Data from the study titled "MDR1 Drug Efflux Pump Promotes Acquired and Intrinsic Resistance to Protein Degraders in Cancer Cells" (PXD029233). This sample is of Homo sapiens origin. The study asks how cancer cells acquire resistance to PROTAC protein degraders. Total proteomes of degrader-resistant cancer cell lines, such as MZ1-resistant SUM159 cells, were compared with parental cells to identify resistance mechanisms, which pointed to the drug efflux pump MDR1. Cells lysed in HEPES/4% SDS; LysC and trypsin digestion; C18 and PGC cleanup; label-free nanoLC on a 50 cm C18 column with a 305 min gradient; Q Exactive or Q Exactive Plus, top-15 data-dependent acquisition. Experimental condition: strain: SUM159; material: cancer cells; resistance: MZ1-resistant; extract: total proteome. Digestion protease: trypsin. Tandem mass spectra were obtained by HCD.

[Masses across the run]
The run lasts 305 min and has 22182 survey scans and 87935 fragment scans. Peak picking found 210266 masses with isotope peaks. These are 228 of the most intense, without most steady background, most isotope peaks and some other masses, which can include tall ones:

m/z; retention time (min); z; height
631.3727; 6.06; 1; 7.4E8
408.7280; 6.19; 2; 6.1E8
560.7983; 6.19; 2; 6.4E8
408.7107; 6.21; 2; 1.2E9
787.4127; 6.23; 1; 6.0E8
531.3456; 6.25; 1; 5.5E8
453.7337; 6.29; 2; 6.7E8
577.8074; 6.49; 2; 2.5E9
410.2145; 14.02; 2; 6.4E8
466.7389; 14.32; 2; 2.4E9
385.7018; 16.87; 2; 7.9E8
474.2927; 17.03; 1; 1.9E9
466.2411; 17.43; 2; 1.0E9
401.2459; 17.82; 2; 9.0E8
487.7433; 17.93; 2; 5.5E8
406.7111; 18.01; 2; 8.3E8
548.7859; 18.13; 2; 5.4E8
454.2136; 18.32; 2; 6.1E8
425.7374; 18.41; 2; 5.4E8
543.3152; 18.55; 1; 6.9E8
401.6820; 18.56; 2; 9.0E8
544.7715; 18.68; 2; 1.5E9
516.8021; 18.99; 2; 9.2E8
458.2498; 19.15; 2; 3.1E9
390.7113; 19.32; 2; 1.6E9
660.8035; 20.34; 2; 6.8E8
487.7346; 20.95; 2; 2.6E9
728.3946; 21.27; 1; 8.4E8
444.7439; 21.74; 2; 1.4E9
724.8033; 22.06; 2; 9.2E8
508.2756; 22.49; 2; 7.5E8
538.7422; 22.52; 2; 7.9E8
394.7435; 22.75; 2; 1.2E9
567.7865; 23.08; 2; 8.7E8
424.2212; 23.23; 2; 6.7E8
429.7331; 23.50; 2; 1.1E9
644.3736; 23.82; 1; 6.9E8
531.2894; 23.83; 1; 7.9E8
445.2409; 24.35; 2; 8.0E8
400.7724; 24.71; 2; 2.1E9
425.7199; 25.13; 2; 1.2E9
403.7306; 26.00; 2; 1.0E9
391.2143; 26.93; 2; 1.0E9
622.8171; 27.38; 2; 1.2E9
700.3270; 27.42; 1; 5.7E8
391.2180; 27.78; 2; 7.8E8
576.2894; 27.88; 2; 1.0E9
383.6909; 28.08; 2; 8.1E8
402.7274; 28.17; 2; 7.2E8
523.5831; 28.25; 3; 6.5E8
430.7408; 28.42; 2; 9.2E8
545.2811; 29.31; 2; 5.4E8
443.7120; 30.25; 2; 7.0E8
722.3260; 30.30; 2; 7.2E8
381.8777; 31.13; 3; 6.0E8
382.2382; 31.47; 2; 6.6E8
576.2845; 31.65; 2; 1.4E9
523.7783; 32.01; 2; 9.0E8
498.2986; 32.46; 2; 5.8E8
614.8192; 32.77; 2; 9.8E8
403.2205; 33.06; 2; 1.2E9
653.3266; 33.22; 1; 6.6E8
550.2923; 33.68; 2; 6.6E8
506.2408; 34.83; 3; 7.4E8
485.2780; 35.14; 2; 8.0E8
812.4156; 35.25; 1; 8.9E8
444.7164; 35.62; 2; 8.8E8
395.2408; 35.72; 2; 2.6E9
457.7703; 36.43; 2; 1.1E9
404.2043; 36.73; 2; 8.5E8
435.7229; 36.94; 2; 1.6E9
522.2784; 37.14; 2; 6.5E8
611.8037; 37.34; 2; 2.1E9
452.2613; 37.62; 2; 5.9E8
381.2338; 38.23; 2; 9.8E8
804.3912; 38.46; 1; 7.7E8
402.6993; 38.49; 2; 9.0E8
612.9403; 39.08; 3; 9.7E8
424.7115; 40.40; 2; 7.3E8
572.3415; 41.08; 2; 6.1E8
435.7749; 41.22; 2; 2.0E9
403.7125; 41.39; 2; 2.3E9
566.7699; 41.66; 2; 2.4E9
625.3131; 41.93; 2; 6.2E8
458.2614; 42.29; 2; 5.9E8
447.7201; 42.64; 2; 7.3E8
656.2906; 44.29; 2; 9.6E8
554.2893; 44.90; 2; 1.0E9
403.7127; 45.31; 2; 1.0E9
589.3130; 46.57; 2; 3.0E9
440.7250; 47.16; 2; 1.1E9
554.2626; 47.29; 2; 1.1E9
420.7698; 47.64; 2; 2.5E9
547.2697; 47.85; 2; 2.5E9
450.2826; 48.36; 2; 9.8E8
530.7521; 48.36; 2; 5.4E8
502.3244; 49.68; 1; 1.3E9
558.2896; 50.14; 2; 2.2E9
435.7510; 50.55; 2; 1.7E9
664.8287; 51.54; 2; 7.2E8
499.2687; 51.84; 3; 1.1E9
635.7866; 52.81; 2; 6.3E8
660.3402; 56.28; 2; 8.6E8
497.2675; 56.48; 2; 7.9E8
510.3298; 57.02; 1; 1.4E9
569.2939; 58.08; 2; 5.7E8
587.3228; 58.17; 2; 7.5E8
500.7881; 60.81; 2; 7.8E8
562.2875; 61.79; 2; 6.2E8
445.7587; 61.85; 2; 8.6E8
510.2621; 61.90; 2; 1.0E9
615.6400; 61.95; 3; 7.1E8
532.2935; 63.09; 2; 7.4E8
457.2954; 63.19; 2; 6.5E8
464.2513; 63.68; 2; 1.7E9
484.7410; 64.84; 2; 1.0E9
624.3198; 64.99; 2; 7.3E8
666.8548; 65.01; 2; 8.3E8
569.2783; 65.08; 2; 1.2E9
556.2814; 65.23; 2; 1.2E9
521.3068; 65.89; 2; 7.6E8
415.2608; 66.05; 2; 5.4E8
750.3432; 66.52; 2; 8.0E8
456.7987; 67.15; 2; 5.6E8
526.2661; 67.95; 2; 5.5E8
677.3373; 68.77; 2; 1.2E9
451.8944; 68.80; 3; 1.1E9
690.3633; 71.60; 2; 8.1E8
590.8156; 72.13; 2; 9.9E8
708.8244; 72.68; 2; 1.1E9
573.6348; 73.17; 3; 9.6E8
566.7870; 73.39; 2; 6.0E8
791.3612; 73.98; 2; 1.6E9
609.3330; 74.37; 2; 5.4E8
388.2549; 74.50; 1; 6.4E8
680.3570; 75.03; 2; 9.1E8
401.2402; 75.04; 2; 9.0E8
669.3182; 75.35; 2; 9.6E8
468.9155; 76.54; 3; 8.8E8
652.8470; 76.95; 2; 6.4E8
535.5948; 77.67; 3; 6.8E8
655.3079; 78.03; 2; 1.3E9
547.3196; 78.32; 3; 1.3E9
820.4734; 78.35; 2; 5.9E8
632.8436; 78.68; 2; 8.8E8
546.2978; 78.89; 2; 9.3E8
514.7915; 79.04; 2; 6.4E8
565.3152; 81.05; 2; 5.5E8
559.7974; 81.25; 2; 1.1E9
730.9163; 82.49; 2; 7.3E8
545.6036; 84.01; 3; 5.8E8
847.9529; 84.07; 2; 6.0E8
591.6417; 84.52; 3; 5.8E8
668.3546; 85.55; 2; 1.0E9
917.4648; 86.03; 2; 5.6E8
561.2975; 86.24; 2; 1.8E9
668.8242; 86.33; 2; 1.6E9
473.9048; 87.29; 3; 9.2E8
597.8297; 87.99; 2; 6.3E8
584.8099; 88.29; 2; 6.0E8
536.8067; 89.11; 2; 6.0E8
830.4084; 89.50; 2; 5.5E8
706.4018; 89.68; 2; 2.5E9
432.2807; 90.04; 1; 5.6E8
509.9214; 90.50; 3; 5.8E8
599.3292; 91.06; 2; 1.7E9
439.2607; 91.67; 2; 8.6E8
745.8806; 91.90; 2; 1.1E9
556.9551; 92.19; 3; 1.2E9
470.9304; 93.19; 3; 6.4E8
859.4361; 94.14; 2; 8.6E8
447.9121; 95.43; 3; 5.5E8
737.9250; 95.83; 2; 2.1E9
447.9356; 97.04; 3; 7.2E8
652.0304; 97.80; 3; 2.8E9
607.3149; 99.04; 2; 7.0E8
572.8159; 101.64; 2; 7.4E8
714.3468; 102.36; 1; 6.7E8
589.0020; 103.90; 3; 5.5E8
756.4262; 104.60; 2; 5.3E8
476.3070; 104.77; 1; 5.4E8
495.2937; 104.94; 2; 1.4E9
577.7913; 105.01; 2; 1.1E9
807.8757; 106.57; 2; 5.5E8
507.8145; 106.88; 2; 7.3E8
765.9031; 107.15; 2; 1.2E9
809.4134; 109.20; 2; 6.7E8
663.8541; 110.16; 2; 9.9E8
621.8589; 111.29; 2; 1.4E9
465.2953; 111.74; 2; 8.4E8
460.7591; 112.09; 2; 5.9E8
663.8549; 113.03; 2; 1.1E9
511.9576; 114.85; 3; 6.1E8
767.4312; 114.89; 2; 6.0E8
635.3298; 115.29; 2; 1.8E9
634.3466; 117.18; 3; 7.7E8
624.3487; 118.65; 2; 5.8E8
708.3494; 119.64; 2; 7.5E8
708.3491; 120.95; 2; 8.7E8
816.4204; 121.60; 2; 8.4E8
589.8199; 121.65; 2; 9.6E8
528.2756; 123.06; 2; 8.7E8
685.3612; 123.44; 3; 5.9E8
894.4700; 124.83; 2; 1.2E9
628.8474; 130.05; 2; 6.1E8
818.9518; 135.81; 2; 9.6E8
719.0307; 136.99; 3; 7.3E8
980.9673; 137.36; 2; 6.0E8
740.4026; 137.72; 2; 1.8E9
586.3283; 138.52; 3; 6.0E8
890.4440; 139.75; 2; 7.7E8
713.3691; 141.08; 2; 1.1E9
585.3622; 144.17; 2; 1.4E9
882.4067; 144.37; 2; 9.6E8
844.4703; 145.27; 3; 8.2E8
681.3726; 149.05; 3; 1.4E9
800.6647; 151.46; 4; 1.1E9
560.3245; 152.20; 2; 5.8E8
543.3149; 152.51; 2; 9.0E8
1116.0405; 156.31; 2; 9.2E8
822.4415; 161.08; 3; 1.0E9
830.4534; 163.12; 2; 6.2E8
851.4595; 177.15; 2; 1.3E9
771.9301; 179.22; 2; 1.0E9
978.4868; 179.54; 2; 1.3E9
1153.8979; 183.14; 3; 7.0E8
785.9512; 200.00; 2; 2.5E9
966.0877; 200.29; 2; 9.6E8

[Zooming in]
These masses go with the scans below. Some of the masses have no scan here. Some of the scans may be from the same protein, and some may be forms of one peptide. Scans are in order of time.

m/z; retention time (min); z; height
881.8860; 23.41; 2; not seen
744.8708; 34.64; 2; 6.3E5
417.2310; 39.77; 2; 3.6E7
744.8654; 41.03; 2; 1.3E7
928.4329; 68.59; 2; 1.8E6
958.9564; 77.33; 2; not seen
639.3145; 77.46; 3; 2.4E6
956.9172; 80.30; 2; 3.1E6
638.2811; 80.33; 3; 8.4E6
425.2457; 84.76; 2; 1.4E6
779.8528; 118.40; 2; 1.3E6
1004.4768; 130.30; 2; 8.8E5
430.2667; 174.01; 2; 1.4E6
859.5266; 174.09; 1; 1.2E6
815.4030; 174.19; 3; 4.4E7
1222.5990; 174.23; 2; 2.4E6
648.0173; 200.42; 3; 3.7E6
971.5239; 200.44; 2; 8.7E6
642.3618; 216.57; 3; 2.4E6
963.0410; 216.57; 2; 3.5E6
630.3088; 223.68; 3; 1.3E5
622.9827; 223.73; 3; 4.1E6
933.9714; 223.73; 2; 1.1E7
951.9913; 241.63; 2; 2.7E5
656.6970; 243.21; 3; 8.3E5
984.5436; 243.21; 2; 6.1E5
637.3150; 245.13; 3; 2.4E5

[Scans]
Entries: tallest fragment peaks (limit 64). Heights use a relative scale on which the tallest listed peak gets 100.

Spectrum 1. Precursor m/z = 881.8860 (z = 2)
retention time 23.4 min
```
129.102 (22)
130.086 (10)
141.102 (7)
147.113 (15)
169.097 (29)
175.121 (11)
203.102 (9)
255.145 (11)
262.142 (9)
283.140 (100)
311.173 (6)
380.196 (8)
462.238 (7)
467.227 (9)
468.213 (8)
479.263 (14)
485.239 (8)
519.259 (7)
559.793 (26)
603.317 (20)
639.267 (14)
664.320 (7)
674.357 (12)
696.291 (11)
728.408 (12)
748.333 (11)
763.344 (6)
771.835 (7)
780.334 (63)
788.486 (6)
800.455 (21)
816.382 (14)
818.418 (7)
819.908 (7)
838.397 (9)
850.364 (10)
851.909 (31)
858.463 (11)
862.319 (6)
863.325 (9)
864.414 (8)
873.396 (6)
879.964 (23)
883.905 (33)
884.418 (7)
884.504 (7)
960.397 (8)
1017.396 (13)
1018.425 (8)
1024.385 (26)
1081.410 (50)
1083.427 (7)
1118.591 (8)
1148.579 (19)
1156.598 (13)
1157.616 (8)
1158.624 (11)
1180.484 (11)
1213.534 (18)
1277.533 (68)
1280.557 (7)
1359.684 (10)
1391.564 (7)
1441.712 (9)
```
Best hit: TTPANPVGPSGGM[Oxidation]SDDDK with an M+1 precursor (prob. 0.90)
From: Conserved oligomeric Golgi complex subunit 2 (COG2, Q14746)
Labelled peaks: 147.113 [y1]; 262.142 [y2]; 1024.385 [y10]; 1081.410 [y11]; 1180.484 [y12]; 1277.533 [y13]; 639.267 [y13++]; 1391.564 [y14]; 696.291 [y14++]; 780.334 [y16++]; 203.102 [b2]; 485.239 [b5]; 129.102 [y1-H2O]; 130.086 [y1-NH3]; 960.397 [y10-CH4SO]; 1213.534 [y13-CH4SO]; 748.333 [y16-CH4SO++]; 771.835 [y16-NH3++]; 467.227 [b5-H2O]; 468.213 [b5-NH3]; 664.320 [b7-NH3]; 818.418 [b9-NH3]; 283.140 [internal PAN]; 311.173 [internal NPV]; 479.263 [internal PANPV]

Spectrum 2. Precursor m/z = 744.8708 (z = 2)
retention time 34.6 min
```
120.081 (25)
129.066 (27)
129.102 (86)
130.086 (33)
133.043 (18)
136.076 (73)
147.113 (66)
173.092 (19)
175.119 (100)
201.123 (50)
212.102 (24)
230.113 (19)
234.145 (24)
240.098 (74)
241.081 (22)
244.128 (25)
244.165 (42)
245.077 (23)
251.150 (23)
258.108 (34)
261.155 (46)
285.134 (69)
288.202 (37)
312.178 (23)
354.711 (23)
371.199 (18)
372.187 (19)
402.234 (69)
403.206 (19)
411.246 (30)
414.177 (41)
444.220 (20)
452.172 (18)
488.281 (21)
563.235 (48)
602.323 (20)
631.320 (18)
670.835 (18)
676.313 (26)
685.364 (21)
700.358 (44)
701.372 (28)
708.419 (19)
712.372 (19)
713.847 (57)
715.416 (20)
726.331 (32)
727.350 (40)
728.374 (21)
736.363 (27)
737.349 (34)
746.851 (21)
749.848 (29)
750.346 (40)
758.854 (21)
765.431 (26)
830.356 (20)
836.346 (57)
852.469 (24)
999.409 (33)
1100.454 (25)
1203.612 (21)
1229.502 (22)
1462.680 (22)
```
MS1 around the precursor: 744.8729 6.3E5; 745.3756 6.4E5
Best hit: FHELM[Oxidation]SQLQNPK with an M+1 precursor (prob. 0.70)
From: GTP-binding protein 10 (GTPBP10, A4D1E9), if the peptide is right
Labelled peaks: 147.113 [y1]; 244.165 [y2]; 1203.612 [y10]; 670.835 [y11++]; 285.134 [b2]; 414.177 [b3]; 129.102 [y1-H2O]; 130.086 [y1-NH3]; 712.372 [precursor-CH4SO++]; 120.081 [imm(F)]

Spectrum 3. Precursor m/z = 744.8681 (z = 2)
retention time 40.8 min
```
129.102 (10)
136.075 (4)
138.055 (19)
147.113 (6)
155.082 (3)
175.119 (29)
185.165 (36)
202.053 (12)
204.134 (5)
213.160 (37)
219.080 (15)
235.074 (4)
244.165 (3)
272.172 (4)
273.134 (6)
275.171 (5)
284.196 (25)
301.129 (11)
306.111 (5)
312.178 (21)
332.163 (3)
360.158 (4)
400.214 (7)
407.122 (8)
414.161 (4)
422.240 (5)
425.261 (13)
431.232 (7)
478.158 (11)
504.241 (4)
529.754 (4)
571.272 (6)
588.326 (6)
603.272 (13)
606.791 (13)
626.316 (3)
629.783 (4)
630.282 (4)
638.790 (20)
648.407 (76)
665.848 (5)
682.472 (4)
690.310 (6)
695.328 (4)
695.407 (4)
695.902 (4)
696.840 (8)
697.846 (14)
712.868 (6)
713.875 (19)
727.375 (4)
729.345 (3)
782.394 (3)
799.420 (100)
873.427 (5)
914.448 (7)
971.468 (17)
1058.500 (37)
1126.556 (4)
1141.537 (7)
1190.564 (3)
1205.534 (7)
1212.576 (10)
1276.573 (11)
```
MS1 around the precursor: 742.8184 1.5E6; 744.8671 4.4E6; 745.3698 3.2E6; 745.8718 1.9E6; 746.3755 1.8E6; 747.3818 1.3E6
Best hit: VLAM[Oxidation]SGDPNYLHR (prob. 0.99)
From: Serine/threonine-protein phosphatase 2A 65 kDa regulatory subunit A alpha isoform (PPP2R1A, P30153)
Labelled peaks: 175.119 [y1]; 312.178 [y2]; 425.261 [y3]; 588.326 [y4]; 799.420 [y6]; 400.214 [y6++]; 914.448 [y7]; 971.468 [y8]; 1058.500 [y9]; 529.754 [y9++]; 1205.534 [y10]; 603.272 [y10++]; 1276.573 [y11]; 638.790 [y11++]; 695.328 [y12++]; 213.160 [b2]; 284.196 [b3]; 431.232 [b4]; 690.310 [b7]; 782.394 [y6-NH3]; 1141.537 [y10-CH4SO]; 571.272 [y10-CH4SO++]; 1212.576 [y11-CH4SO]; 606.791 [y11-CH4SO++]; 629.783 [y11-H2O++]; 630.282 [y11-NH3++]; 626.316 [b7-CH4SO]; 185.165 [a2]; 712.868 [precursor-CH4SO++]; 219.080 [internal AM[Oxidation]]; 235.074 [internal M[Oxidation]S]; 306.111 [internal AM[Oxidation]S]; 332.163 [internal LAM[Oxidation]]; 407.122 [internal M[Oxidation]SGD]; 136.075 [imm(Y)]

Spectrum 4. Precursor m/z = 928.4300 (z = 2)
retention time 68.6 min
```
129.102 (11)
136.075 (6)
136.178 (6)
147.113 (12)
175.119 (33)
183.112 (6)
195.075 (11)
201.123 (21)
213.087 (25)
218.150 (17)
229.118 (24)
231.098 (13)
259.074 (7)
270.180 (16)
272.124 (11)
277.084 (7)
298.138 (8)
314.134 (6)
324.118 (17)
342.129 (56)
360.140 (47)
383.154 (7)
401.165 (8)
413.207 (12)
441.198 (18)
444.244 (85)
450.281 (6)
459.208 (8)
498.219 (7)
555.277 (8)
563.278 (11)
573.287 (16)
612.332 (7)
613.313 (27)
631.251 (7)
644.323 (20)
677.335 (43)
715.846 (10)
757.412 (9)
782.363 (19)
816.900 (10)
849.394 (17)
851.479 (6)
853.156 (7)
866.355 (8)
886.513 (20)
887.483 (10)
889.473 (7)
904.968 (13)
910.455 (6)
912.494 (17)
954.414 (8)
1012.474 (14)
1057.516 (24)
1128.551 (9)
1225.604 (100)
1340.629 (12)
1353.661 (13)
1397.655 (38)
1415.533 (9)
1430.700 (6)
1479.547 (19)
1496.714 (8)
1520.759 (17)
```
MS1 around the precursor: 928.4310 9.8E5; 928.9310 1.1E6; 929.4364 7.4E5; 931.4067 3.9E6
Best hit: ETEVGDPAGNELAEPEAK (prob. 0.99)
From: tRNA-dihydrouridine(47) synthase [NAD(P)(+)]-like (DUS3L, Q96G46)
Labelled peaks: 147.113 [y1]; 218.150 [y2]; 444.244 [y4]; 573.287 [y5]; 644.323 [y6]; 757.412 [y7]; 1057.516 [y10]; 1128.551 [y11]; 1225.604 [y12]; 1340.629 [y13]; 1397.655 [y14]; 1496.714 [y15]; 231.098 [b2]; 360.140 [b3]; 459.208 [b4]; 631.251 [b6]; 129.102 [y1-H2O]; 201.123 [y2-NH3]; 555.277 [y5-H2O]; 213.087 [b2-H2O]; 342.129 [b3-H2O]; 441.198 [b4-H2O]; 498.219 [b5-H2O]; 229.118 [internal EV]; 272.124 [internal VGD]; 298.138 [internal AEP]; 401.165 [internal EVGD]

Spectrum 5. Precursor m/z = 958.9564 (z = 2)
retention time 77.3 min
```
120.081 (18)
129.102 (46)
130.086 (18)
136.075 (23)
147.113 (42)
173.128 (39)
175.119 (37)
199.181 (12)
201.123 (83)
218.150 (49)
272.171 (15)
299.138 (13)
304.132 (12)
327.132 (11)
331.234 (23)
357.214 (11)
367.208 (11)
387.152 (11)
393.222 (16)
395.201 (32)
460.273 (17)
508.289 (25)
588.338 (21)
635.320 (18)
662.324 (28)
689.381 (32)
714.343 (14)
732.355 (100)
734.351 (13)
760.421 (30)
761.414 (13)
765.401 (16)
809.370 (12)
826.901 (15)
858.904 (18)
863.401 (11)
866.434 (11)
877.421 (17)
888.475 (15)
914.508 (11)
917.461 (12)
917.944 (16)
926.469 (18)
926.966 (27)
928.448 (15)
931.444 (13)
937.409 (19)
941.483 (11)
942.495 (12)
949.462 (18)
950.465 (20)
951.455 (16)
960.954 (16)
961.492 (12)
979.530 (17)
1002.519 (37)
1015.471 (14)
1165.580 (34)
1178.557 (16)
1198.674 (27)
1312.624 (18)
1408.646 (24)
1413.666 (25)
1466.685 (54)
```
Best hit: none found

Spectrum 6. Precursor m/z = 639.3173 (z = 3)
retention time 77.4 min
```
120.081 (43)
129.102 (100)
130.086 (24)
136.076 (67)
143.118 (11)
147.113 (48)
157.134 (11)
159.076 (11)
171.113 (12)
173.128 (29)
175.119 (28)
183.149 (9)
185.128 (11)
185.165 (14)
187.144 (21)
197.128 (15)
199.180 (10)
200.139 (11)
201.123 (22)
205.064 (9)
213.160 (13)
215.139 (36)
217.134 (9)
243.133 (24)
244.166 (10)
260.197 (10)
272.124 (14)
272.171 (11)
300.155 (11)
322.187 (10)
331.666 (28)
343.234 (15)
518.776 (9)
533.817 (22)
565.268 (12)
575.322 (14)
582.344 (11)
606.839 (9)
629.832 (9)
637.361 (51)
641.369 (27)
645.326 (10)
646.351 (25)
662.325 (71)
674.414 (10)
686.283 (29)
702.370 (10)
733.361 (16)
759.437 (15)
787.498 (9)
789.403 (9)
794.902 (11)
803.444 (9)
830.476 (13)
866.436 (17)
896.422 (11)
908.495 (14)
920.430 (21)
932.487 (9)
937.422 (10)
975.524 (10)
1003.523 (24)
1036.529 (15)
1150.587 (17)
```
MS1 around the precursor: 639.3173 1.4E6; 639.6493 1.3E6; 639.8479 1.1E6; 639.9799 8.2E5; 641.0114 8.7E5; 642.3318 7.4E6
Best hit: VSAHITEQLGM[Oxidation]APGGEFR (prob. 0.90)
From: TraB domain-containing protein (TRABD, Q9H4I3)
Labelled peaks: 175.119 [y1]; 322.187 [y2]; 565.268 [y5]; 662.325 [y6]; 331.666 [y6++]; 733.361 [y7]; 937.422 [y9]; 866.436 [b8]; 518.776 [b10++]; 120.081 [imm(F)]

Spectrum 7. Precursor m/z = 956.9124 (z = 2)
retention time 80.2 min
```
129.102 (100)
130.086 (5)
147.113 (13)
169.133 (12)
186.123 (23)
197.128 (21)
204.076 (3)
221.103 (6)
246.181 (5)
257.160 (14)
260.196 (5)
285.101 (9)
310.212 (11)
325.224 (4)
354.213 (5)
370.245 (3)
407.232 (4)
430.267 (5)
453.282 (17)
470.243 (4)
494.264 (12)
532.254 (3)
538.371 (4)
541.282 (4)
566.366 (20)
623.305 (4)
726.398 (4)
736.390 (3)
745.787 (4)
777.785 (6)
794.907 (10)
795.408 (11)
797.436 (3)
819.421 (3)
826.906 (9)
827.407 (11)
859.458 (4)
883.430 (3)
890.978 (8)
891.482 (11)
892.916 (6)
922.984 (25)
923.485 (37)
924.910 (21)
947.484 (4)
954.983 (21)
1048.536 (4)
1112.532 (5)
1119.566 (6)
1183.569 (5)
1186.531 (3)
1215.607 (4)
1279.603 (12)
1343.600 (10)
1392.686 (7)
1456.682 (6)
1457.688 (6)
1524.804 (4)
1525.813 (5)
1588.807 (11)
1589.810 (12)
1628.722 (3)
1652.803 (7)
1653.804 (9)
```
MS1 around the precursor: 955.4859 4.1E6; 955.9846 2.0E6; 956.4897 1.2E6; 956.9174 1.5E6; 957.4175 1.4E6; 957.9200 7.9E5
Best hit: HM[Oxidation]SEFM[Oxidation]EC[Carbamidomethyl]NLNELVK (prob. 0.90)
From: Proteasome subunit alpha type-1 (PSMA1, P25786)
Labelled peaks: 147.113 [y1]; 246.181 [y2]; 1628.722 [y13]; 285.101 [b2]; 777.785 [b12++]; 129.102 [y1-H2O]; 130.086 [y1-NH3]; 221.103 [b2-CH4SO]; 924.910 [precursor-CH4SO++]

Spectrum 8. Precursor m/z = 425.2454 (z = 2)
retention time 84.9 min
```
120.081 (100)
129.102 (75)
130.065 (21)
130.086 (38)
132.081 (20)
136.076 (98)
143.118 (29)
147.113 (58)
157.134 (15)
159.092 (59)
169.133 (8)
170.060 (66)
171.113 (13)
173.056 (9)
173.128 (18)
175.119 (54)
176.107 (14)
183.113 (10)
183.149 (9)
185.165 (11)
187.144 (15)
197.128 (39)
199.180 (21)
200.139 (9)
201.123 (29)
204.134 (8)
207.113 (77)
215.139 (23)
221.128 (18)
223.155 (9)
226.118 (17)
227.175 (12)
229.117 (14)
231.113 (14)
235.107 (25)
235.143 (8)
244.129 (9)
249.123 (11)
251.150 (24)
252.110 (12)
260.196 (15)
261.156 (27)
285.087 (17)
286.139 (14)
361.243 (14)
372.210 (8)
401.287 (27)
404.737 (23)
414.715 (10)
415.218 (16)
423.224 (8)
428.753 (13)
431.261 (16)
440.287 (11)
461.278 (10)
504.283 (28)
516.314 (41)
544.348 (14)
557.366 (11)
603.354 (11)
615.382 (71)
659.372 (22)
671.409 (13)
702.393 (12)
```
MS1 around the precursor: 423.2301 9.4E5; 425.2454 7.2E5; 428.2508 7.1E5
Best hit: AYVDLLR (prob. 0.95)
From: N-alpha-acetyltransferase 16, NatA auxiliary subunit (NAA16, Q6N069)
Labelled peaks: 175.119 [y1]; 401.287 [y3]; 516.314 [y4]; 615.382 [y5]; 235.107 [b2]; 207.113 [a2]; 136.076 [imm(Y)]

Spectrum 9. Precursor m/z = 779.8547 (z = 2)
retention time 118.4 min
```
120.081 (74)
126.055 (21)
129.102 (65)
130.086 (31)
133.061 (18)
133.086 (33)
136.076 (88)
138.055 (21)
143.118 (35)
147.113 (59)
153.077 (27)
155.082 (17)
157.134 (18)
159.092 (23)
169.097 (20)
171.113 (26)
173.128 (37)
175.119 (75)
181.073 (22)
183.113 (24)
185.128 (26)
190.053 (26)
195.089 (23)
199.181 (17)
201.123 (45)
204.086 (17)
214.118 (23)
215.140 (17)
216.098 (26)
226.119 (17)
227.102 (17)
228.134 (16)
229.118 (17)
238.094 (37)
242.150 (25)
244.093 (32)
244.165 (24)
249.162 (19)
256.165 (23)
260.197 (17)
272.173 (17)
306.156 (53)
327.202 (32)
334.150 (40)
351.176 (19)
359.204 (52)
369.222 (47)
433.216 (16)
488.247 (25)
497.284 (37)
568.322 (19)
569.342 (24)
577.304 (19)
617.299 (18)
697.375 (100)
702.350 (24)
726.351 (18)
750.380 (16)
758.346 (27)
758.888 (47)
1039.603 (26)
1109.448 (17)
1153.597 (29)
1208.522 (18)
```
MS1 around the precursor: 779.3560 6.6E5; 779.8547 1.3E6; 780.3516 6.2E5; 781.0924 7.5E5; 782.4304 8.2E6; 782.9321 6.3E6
Best hit: [Carbamyl]-HGIVEDWDLM[Oxidation]ER (prob. 0.25)
From: Actin-related protein 3 (ACTR3, P61158), if the peptide is right
Labelled peaks: 175.119 [y1]; 1109.448 [y8]; 1208.522 [y9]; 181.073 [b1]; 238.094 [b2]; 351.176 [b3]; 153.077 [a1]; 159.092 [imm(W)]

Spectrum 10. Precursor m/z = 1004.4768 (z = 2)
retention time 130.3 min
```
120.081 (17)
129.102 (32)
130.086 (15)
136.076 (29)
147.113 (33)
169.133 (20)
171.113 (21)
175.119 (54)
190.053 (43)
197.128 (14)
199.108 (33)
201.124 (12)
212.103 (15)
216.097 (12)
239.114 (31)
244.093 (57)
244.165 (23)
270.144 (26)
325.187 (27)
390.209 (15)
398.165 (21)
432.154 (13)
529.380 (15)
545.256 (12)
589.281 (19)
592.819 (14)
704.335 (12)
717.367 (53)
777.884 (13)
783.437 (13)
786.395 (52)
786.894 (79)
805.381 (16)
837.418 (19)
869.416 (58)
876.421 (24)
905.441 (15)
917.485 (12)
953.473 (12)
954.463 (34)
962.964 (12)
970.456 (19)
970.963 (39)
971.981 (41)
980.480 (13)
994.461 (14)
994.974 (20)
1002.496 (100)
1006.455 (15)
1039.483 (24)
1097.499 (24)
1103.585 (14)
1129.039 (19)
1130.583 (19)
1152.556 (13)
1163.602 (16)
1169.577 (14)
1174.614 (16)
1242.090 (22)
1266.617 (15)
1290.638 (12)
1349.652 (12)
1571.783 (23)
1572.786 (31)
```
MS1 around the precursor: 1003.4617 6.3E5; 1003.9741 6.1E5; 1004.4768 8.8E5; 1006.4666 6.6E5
Best hit: TPAPVQM[Oxidation]NLYATWEVDR with an M+1 precursor (prob. 0.85)
From: Phosphofurin acidic cluster sorting protein 1 (PACS1, Q6VY07)
Labelled peaks: 175.119 [y1]; 704.335 [y5]; 805.381 [y6]; 876.421 [y7]; 1039.483 [y8]; 1266.617 [y10]; 869.416 [y14++]; 199.108 [b2]; 270.144 [b3]; 1349.652 [y11-CH4SO]; 837.418 [y14-CH4SO++]; 171.113 [a2]; 971.981 [precursor-CH4SO++]; 994.974 [precursor-H2O++]; 325.187 [internal PVQ]; 136.076 [imm(Y)]

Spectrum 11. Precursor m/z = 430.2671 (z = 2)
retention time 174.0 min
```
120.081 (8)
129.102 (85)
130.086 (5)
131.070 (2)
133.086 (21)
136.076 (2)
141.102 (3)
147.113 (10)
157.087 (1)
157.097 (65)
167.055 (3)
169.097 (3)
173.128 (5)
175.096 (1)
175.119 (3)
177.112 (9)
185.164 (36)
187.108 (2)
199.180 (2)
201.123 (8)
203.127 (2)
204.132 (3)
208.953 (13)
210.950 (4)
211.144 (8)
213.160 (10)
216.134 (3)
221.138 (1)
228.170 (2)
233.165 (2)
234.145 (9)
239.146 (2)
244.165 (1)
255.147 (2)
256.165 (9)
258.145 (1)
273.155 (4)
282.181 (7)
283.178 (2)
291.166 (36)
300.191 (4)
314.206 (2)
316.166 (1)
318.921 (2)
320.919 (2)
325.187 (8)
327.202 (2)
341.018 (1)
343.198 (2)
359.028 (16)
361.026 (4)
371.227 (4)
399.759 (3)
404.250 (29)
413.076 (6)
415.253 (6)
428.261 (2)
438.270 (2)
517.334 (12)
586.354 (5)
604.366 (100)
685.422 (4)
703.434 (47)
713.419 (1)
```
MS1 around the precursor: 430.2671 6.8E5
Best hit: [Carbamyl]-LVSLIGSK (prob. 0.90)
From: Proteasome subunit alpha type-1 (PSMA1, P25786)
Labelled peaks: 147.113 [y1]; 234.145 [y2]; 291.166 [y3]; 404.250 [y4]; 517.334 [y5]; 604.366 [y6]; 703.434 [y7]; 157.097 [b1]; 256.165 [b2]; 343.198 [b3]; 713.419 [b7]; 130.086 [y1-NH3]; 216.134 [y2-H2O]; 273.155 [y3-H2O]; 586.354 [y6-H2O]; 685.422 [y7-H2O]; 325.187 [b3-H2O]; 438.270 [b4-H2O]; 129.102 [a1]; 228.170 [a2]; 169.097 [internal VS-H2O]; 173.128 [internal SL-CO]; 187.108 [internal VS]; 201.123 [internal SL]; 258.145 [internal IGS]; 282.181 [internal VSL-H2O]; 300.191 [internal VSL]; 314.206 [internal SLI]; 371.227 [internal SLIG]

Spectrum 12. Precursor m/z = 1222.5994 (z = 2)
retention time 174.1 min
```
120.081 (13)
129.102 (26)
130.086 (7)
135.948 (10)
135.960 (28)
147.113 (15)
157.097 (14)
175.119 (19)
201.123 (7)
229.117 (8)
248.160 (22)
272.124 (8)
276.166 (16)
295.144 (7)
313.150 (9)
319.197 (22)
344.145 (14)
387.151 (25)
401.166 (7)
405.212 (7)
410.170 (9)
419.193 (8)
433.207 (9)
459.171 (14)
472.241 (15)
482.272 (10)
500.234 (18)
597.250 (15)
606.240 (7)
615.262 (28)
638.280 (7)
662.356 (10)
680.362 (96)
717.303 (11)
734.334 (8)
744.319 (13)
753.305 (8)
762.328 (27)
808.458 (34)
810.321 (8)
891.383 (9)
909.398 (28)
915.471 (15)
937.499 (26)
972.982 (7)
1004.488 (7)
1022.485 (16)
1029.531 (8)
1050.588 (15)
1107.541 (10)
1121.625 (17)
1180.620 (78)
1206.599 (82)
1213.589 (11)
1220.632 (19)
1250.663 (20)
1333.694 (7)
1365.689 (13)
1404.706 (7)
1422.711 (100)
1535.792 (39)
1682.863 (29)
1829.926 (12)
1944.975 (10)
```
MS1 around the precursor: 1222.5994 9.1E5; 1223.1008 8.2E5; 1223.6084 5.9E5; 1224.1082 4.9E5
Best hit: GVDDLDFFIGDEAIEKPTYATK (prob. 0.99)
From: Actin-related protein 3 (ACTR3, P61158)
Labelled peaks: 147.113 [y1]; 248.160 [y2]; 319.197 [y3]; 680.362 [y6]; 808.458 [y7]; 937.499 [y8]; 1050.588 [y9]; 1121.625 [y10]; 1250.663 [y11]; 1365.689 [y12]; 1422.711 [y13]; 1535.792 [y14]; 1682.863 [y15]; 1829.926 [y16]; 915.471 [y16++]; 1944.975 [y17]; 972.982 [y17++]; 1029.531 [y18++]; 157.097 [b2]; 272.124 [b3]; 387.151 [b4]; 500.234 [b5]; 615.262 [b6]; 762.328 [b7]; 909.398 [b8]; 1022.485 [b9]; 130.086 [y1-NH3]; 662.356 [y6-H2O]; 1404.706 [y13-H2O]; 597.250 [b6-H2O]; 744.319 [b7-H2O]; 891.383 [b8-H2O]; 129.102 [a2]; 472.241 [a5]; 734.334 [a7]; 1213.589 [precursor-H2O++]; 201.123 [internal DL-CO]; 229.117 [internal DL]; 295.144 [internal FF]; 344.145 [internal DDL]; 410.170 [internal DFF]; 433.207 [internal FIGD]; 459.171 [internal DDLD]; 120.081 [imm(F)]

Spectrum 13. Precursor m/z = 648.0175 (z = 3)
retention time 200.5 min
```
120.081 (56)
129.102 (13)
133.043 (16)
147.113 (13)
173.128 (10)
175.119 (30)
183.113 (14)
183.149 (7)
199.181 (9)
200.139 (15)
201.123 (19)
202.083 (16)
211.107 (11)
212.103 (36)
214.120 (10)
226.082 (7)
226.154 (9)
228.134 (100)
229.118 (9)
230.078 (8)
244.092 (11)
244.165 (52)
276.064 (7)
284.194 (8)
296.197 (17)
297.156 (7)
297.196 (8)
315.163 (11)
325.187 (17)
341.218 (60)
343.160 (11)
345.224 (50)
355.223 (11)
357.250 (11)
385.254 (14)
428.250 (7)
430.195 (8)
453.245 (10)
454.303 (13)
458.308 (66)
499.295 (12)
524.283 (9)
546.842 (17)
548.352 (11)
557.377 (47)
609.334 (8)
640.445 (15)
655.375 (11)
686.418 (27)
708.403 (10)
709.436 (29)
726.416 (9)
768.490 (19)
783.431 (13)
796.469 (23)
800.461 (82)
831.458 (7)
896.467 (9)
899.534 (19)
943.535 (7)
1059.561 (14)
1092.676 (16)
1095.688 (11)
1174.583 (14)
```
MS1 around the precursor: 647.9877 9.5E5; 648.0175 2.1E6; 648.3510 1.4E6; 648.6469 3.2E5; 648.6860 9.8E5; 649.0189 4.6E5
Best hit: LNIISNLDC[Carbamidomethyl]VNEVIGIR (prob. 0.99)
From: Serine/threonine-protein phosphatase 2A 65 kDa regulatory subunit A alpha isoform (PPP2R1A, P30153) (or a close relative)
Labelled peaks: 175.119 [y1]; 345.224 [y3]; 458.308 [y4]; 557.377 [y5]; 686.418 [y6]; 800.461 [y7]; 899.534 [y8]; 1059.561 [y9]; 1174.583 [y10]; 228.134 [b2]; 341.218 [b3]; 454.303 [b4]; 655.375 [b6]; 783.431 [y7-NH3]; 211.107 [b2-NH3]; 200.139 [a2]; 173.128 [internal IS-CO]; 183.113 [internal IS-H2O]; 201.123 [internal IS]; 202.083 [internal SN]; 214.120 [internal VN]; 226.082 [internal NE-H2O]; 229.118 [internal LD]; 244.092 [internal NE]; 276.064 [internal DC[Carbamidomethyl]]; 284.194 [internal IGI]; 297.156 [internal ISN-H2O]; 315.163 [internal ISN]; 343.160 [internal NLD]; 428.250 [internal NIIS]; 430.195 [internal SNLD]; 133.043 [imm(C(cam))]

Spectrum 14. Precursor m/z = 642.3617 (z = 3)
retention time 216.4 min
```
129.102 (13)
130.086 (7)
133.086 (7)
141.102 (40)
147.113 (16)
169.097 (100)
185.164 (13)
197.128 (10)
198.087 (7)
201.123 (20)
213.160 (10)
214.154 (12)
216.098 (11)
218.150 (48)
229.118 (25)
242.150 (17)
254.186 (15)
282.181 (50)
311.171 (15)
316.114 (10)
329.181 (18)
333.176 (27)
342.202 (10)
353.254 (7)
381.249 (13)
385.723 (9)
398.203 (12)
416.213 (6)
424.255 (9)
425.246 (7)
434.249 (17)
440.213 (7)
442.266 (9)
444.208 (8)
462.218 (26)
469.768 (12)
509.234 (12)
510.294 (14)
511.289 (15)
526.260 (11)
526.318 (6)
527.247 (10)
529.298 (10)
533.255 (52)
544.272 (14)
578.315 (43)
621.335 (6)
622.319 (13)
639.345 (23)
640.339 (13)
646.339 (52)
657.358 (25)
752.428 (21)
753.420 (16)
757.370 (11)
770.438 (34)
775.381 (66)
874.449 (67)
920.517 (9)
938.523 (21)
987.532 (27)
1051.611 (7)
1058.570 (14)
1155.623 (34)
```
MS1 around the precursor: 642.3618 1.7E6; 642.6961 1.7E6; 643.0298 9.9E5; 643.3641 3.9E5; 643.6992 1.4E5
Best hit: QLSQSLLPAIVELAEDAK (prob. 0.99)
From: Serine/threonine-protein phosphatase 2A 65 kDa regulatory subunit A alpha isoform (PPP2R1A, P30153) (or a close relative)
Labelled peaks: 147.113 [y1]; 218.150 [y2]; 333.176 [y3]; 462.218 [y4]; 533.255 [y5]; 646.339 [y6]; 775.381 [y7]; 874.449 [y8]; 987.532 [y9]; 1058.570 [y10]; 1155.623 [y11]; 578.315 [y11++]; 242.150 [b2]; 329.181 [b3]; 544.272 [b5]; 657.358 [b6]; 770.438 [b7]; 938.523 [b9]; 1051.611 [b10]; 129.102 [y1-H2O]; 130.086 [y1-NH3]; 201.123 [y2-NH3]; 444.208 [y4-H2O]; 757.370 [y7-H2O]; 311.171 [b3-H2O]; 440.213 [b4-NH3]; 526.260 [b5-H2O]; 527.247 [b5-NH3]; 639.345 [b6-H2O]; 752.428 [b7-H2O]; 753.420 [b7-NH3]; 920.517 [b9-H2O]; 214.154 [a2]; 141.102 [internal PA-CO]; 169.097 [internal PA]; 185.164 [internal IV-CO]; 198.087 [internal SQ-H2O]; 213.160 [internal IV]; 216.098 [internal SQ]; 229.118 [internal VE]; 282.181 [internal LPA]; 316.114 [internal AED]; 342.202 [internal IVE]; 381.249 [internal PAIV]; 416.213 [internal LSQS]; 442.266 [internal QSLL]; 510.294 [internal PAIVE]

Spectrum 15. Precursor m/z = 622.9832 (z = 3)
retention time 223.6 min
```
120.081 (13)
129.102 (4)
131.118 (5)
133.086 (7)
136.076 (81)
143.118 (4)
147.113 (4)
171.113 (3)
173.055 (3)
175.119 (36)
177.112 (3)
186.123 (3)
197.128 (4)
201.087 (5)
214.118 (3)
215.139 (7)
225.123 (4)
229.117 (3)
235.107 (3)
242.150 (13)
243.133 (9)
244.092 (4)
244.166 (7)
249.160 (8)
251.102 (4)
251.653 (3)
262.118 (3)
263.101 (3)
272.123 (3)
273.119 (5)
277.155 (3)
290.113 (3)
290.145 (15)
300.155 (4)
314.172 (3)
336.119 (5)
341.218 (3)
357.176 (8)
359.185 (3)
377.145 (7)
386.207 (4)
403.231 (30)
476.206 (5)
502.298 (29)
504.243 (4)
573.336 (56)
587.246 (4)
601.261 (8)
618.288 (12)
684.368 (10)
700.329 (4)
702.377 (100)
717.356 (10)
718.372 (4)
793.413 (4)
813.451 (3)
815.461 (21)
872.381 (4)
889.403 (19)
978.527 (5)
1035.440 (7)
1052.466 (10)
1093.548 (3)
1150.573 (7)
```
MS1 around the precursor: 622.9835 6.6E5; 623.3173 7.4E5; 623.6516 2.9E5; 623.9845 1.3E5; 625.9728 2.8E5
Best hit: LQDFNVGDYIEAVLDR (prob. 0.99)
From: Glycogen phosphorylase, brain form (PYGB, P11216)
Labelled peaks: 175.119 [y1]; 290.145 [y2]; 403.231 [y3]; 502.298 [y4]; 251.653 [y4++]; 573.336 [y5]; 702.377 [y6]; 815.461 [y7]; 978.527 [y8]; 1093.548 [y9]; 1150.573 [y10]; 242.150 [b2]; 357.176 [b3]; 504.243 [b4]; 618.288 [b5]; 717.356 [b6]; 889.403 [b8]; 1052.466 [b9]; 273.119 [y2-NH3]; 386.207 [y3-NH3]; 684.368 [y6-H2O]; 225.123 [b2-NH3]; 601.261 [b5-NH3]; 700.329 [b6-NH3]; 872.381 [b8-NH3]; 1035.440 [b9-NH3]; 143.118 [internal AV-CO]; 171.113 [internal AV]; 173.055 [internal GD]; 186.123 [internal NV-CO]; 201.087 [internal EA]; 214.118 [internal NV]; 215.139 [internal IE-CO]; 229.117 [internal LD]; 235.107 [internal DF-CO]; 243.133 [internal IE]; 244.092 [internal QD]; 249.160 [internal YI-CO]; 262.118 [internal FN]; 263.101 [internal DF]; 272.123 [internal VGD]; 277.155 [internal YI]; 300.155 [internal EAV]; 314.172 [internal IEA]; 336.119 [internal GDY]; 377.145 [internal DFN]; 120.081 [imm(F)]; 136.076 [imm(Y)]

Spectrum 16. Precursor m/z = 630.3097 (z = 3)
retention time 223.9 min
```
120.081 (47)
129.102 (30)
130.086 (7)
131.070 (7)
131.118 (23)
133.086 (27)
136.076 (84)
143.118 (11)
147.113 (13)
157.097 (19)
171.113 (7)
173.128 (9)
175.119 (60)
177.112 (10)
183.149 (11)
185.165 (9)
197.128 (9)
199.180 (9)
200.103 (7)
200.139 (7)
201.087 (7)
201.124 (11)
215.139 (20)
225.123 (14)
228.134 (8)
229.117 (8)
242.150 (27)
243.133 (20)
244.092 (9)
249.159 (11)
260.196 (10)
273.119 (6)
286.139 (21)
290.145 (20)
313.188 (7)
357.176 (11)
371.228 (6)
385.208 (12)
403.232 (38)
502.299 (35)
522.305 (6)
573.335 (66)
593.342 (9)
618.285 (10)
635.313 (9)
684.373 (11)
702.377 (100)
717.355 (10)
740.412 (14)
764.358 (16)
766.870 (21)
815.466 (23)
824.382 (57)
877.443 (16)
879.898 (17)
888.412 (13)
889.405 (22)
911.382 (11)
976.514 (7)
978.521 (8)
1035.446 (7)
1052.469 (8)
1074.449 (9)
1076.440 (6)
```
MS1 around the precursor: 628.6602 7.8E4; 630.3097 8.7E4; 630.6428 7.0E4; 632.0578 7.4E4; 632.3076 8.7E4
Compared with scan 15, this peptide measures about 21.98 Da heavier. Recurring here: that scan's y1, y2, y3, y4, y5, y6, y7 and y8. Moved by the same mass: that scan's b8 to 911.382, b9 to 1074.449.
Best hit: LQDFNVGDYIEAVLDR with a sodium ion in place of a proton (+21.982 Da) (unlocalised) (prob. 0.90)
From: Glycogen phosphorylase, brain form (PYGB, P11216)
Labelled peaks: 175.119 [y1]; 290.145 [y2]; 403.232 [y3]; 502.299 [y4]; 573.335 [y5]; 702.377 [y6]; 815.466 [y7]; 978.521 [y8]; 766.870 [y13++]; 824.382 [y14++]; 888.412 [y15++]; 242.150 [b2]; 357.176 [b3]; 618.285 [b5]; 717.355 [b6]; 911.382 [b8]; 1074.449 [b9]; 273.119 [y2-NH3]; 684.373 [y6-H2O]; 879.898 [y15-NH3++]; 225.123 [b2-NH3]; 129.102 [internal VG-CO]; 143.118 [internal AV-CO]; 157.097 [internal VG]; 171.113 [internal AV]; 201.087 [internal EA]; 201.124 [internal LD-CO]; 215.139 [internal IE-CO]; 229.117 [internal LD]; 243.133 [internal IE]; 244.092 [internal QD]; 120.081 [imm(F)]; 136.076 [imm(Y)]

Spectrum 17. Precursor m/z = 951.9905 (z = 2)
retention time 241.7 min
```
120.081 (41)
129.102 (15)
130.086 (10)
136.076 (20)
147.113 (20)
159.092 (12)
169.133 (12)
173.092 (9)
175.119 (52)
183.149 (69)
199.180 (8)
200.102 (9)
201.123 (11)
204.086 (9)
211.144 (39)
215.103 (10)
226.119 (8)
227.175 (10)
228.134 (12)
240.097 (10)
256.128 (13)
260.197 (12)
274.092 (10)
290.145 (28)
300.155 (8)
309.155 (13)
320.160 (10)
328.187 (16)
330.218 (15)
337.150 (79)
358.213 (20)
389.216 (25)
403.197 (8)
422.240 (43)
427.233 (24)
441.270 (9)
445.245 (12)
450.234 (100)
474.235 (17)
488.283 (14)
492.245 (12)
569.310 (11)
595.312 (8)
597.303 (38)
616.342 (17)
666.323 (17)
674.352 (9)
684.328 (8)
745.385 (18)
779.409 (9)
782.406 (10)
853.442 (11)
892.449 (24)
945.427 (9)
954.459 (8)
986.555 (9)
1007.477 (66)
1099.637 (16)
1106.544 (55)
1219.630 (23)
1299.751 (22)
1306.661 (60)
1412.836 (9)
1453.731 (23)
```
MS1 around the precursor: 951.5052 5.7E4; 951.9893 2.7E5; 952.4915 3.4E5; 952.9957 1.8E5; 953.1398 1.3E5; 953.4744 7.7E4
Best hit: [Gln->pyro-Glu]-QQPLFSLVDFEQVVDR (prob. 0.90)
From: Gamma-tubulin complex component 4 (TUBGCP4, Q9UGJ1)
Labelled peaks: 175.119 [y1]; 290.145 [y2]; 389.216 [y3]; 488.283 [y4]; 616.342 [y5]; 745.385 [y6]; 892.449 [y7]; 1007.477 [y8]; 1106.544 [y9]; 1219.630 [y10]; 1306.661 [y11]; 1453.731 [y12]; 240.097 [b2]; 337.150 [b3]; 450.234 [b4]; 597.303 [b5]; 684.328 [b6]; 666.323 [b6-H2O]; 779.409 [b7-H2O]; 309.155 [a3]; 422.240 [a4]; 569.310 [a5]; 183.149 [internal PL-CO]; 201.123 [internal SL]; 211.144 [internal PL]; 215.103 [internal VD]; 226.119 [internal QP]; 228.134 [internal QV]; 328.187 [internal LVD]; 358.213 [internal PLF]; 445.245 [internal PLFS]; 120.081 [imm(F)]

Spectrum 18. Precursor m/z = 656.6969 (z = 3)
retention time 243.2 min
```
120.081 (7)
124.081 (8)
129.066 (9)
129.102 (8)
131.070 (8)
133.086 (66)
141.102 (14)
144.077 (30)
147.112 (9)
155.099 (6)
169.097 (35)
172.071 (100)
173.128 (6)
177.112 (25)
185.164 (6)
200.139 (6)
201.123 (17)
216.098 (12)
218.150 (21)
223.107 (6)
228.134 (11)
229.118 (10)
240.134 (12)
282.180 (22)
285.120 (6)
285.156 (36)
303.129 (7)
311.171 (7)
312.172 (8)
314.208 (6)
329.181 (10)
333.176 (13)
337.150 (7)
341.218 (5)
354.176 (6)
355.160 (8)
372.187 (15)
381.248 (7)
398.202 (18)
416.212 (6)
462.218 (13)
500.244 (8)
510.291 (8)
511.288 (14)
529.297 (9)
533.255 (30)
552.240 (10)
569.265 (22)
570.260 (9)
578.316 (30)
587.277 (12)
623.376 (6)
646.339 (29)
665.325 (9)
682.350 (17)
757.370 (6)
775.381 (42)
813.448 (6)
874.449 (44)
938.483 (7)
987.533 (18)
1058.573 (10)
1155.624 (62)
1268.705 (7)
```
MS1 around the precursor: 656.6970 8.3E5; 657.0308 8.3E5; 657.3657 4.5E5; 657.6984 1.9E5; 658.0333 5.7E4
Against scan 14, the neutral mass is about 43.01 Da heavier. Recurring here: that scan's y5, y6, y7, y8, y9, y10, y11 and y11++. Shifted by that mass: scan 14's b2 to 285.156, b3 to 372.187, b5 to 587.277, b7 to 813.448.
Best hit: [Carbamyl]-QLSQSLLPAIVELAEDAK (prob. 0.90)
From: Serine/threonine-protein phosphatase 2A 65 kDa regulatory subunit A alpha isoform (PPP2R1A, P30153) (or a close relative)
Labelled peaks: 147.112 [y1]; 218.150 [y2]; 333.176 [y3]; 462.218 [y4]; 533.255 [y5]; 646.339 [y6]; 775.381 [y7]; 874.449 [y8]; 987.533 [y9]; 1058.573 [y10]; 1155.624 [y11]; 578.316 [y11++]; 1268.705 [y12]; 172.071 [b1]; 285.156 [b2]; 372.187 [b3]; 500.244 [b4]; 587.277 [b5]; 813.448 [b7]; 129.102 [y1-H2O]; 200.139 [y2-H2O]; 201.123 [y2-NH3]; 757.370 [y7-H2O]; 354.176 [b3-H2O]; 355.160 [b3-NH3]; 569.265 [b5-H2O]; 682.350 [b6-H2O]; 144.077 [a1]; 141.102 [internal PA-CO]; 169.097 [internal PA]; 216.098 [internal SQ]; 229.118 [internal VE]; 282.180 [internal LPA]; 285.120 [internal SQS-H2O]; 303.129 [internal SQS]; 311.171 [internal LSQ-H2O]; 314.208 [internal SLL]; 329.181 [internal LSQ]; 381.248 [internal PAIV]; 416.212 [internal LSQS]; 510.291 [internal PAIVE]; 623.376 [internal PAIVEL]

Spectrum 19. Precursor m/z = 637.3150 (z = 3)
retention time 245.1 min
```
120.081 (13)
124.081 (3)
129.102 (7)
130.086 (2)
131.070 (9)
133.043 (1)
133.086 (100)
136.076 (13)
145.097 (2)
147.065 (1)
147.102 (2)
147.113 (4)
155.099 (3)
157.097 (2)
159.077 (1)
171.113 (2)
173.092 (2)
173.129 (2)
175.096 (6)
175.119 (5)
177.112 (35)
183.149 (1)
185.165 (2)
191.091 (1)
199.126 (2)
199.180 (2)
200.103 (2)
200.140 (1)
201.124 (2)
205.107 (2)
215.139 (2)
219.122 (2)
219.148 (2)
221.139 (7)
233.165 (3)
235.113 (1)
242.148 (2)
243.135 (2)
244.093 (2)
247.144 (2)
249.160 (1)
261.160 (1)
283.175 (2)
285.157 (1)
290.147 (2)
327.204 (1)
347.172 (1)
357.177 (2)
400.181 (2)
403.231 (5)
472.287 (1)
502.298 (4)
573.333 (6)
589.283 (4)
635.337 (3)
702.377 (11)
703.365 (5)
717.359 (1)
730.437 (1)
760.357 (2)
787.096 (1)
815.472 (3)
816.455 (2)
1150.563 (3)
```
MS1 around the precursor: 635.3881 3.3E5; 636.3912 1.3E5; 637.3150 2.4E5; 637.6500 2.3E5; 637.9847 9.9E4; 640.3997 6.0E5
Against scan 15, the neutral mass is about 43.00 Da heavier. Recurring here: that scan's y1, y2, y3, y4, y5, y6, y7 and y10. Moved by the same mass: scan 15's b3 to 400.181, b6 to 760.357.
Best hit: [Carbamyl]-LQDFNVGDYIEAVLDR (prob. 0.90)
From: Glycogen phosphorylase, brain form (PYGB, P11216)
Labelled peaks: 175.119 [y1]; 290.147 [y2]; 403.231 [y3]; 502.298 [y4]; 573.333 [y5]; 702.377 [y6]; 815.472 [y7]; 1150.563 [y10]; 157.097 [b1]; 285.157 [b2]; 400.181 [b3]; 760.357 [b6]; 129.102 [a1]; 120.081 [imm(F)]; 136.076 [imm(Y)]

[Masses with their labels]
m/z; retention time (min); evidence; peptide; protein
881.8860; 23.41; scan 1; TTPANPVGPSGGM[Oxidation]SDDDK with an M+1 precursor; COG2
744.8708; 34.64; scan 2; FHELM[Oxidation]SQLQNPK with an M+1 precursor (uncertain); GTPBP10, if the peptide is right
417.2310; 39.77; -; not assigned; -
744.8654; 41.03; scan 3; VLAM[Oxidation]SGDPNYLHR; PPP2R1A
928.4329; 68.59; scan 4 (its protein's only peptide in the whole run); ETEVGDPAGNELAEPEAK; DUS3L (rests on one peptide)
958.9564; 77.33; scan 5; not assigned; -
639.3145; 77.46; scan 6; VSAHITEQLGM[Oxidation]APGGEFR; TRABD
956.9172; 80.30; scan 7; HM[Oxidation]SEFM[Oxidation]EC[Carbamidomethyl]NLNELVK; PSMA1
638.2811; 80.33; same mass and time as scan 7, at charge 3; HM[Oxidation]SEFM[Oxidation]EC[Carbamidomethyl]NLNELVK; PSMA1
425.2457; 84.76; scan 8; AYVDLLR; NAA16
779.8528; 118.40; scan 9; [Carbamyl]-HGIVEDWDLM[Oxidation]ER (only a guess); ACTR3, if the peptide is right
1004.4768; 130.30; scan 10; TPAPVQM[Oxidation]NLYATWEVDR with an M+1 precursor; PACS1
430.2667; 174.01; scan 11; [Carbamyl]-LVSLIGSK; PSMA1
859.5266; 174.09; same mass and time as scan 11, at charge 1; [Carbamyl]-LVSLIGSK; PSMA1
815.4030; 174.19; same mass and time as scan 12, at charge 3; GVDDLDFFIGDEAIEKPTYATK; ACTR3
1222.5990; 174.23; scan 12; GVDDLDFFIGDEAIEKPTYATK; ACTR3
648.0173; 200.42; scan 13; LNIISNLDC[Carbamidomethyl]VNEVIGIR; PPP2R1A (or a close relative)
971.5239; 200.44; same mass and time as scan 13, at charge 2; LNIISNLDC[Carbamidomethyl]VNEVIGIR; PPP2R1A (or a close relative)
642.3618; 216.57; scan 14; QLSQSLLPAIVELAEDAK; PPP2R1A (or a close relative)
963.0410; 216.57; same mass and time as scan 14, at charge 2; QLSQSLLPAIVELAEDAK; PPP2R1A (or a close relative)
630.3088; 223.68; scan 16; LQDFNVGDYIEAVLDR with a sodium ion in place of a proton (+21.982 Da); the site is not settled; PYGB
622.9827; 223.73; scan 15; LQDFNVGDYIEAVLDR; PYGB
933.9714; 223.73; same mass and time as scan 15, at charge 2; LQDFNVGDYIEAVLDR; PYGB
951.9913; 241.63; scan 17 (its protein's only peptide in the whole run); [Gln->pyro-Glu]-QQPLFSLVDFEQVVDR; TUBGCP4 (rests on one peptide)
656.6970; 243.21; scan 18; [Carbamyl]-QLSQSLLPAIVELAEDAK; PPP2R1A (or a close relative)
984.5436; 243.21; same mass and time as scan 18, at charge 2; [Carbamyl]-QLSQSLLPAIVELAEDAK; PPP2R1A (or a close relative)
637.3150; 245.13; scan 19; [Carbamyl]-LQDFNVGDYIEAVLDR; PYGB

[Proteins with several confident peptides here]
- Scans 3, 13, 14 and 18: 3 peptides of Serine/threonine-protein phosphatase 2A 65 kDa regulatory subunit A alpha isoform (PPP2R1A, P30153). These scans cover residues 382-416 and 486-498 of its 589 residues. 2 of the peptides could also come from a close relative.
- Scans 7 and 11: 2 peptides of Proteasome subunit alpha type-1 (PSMA1, P25786). These scans cover residues 108-115 and 175-189 of its 263 residues.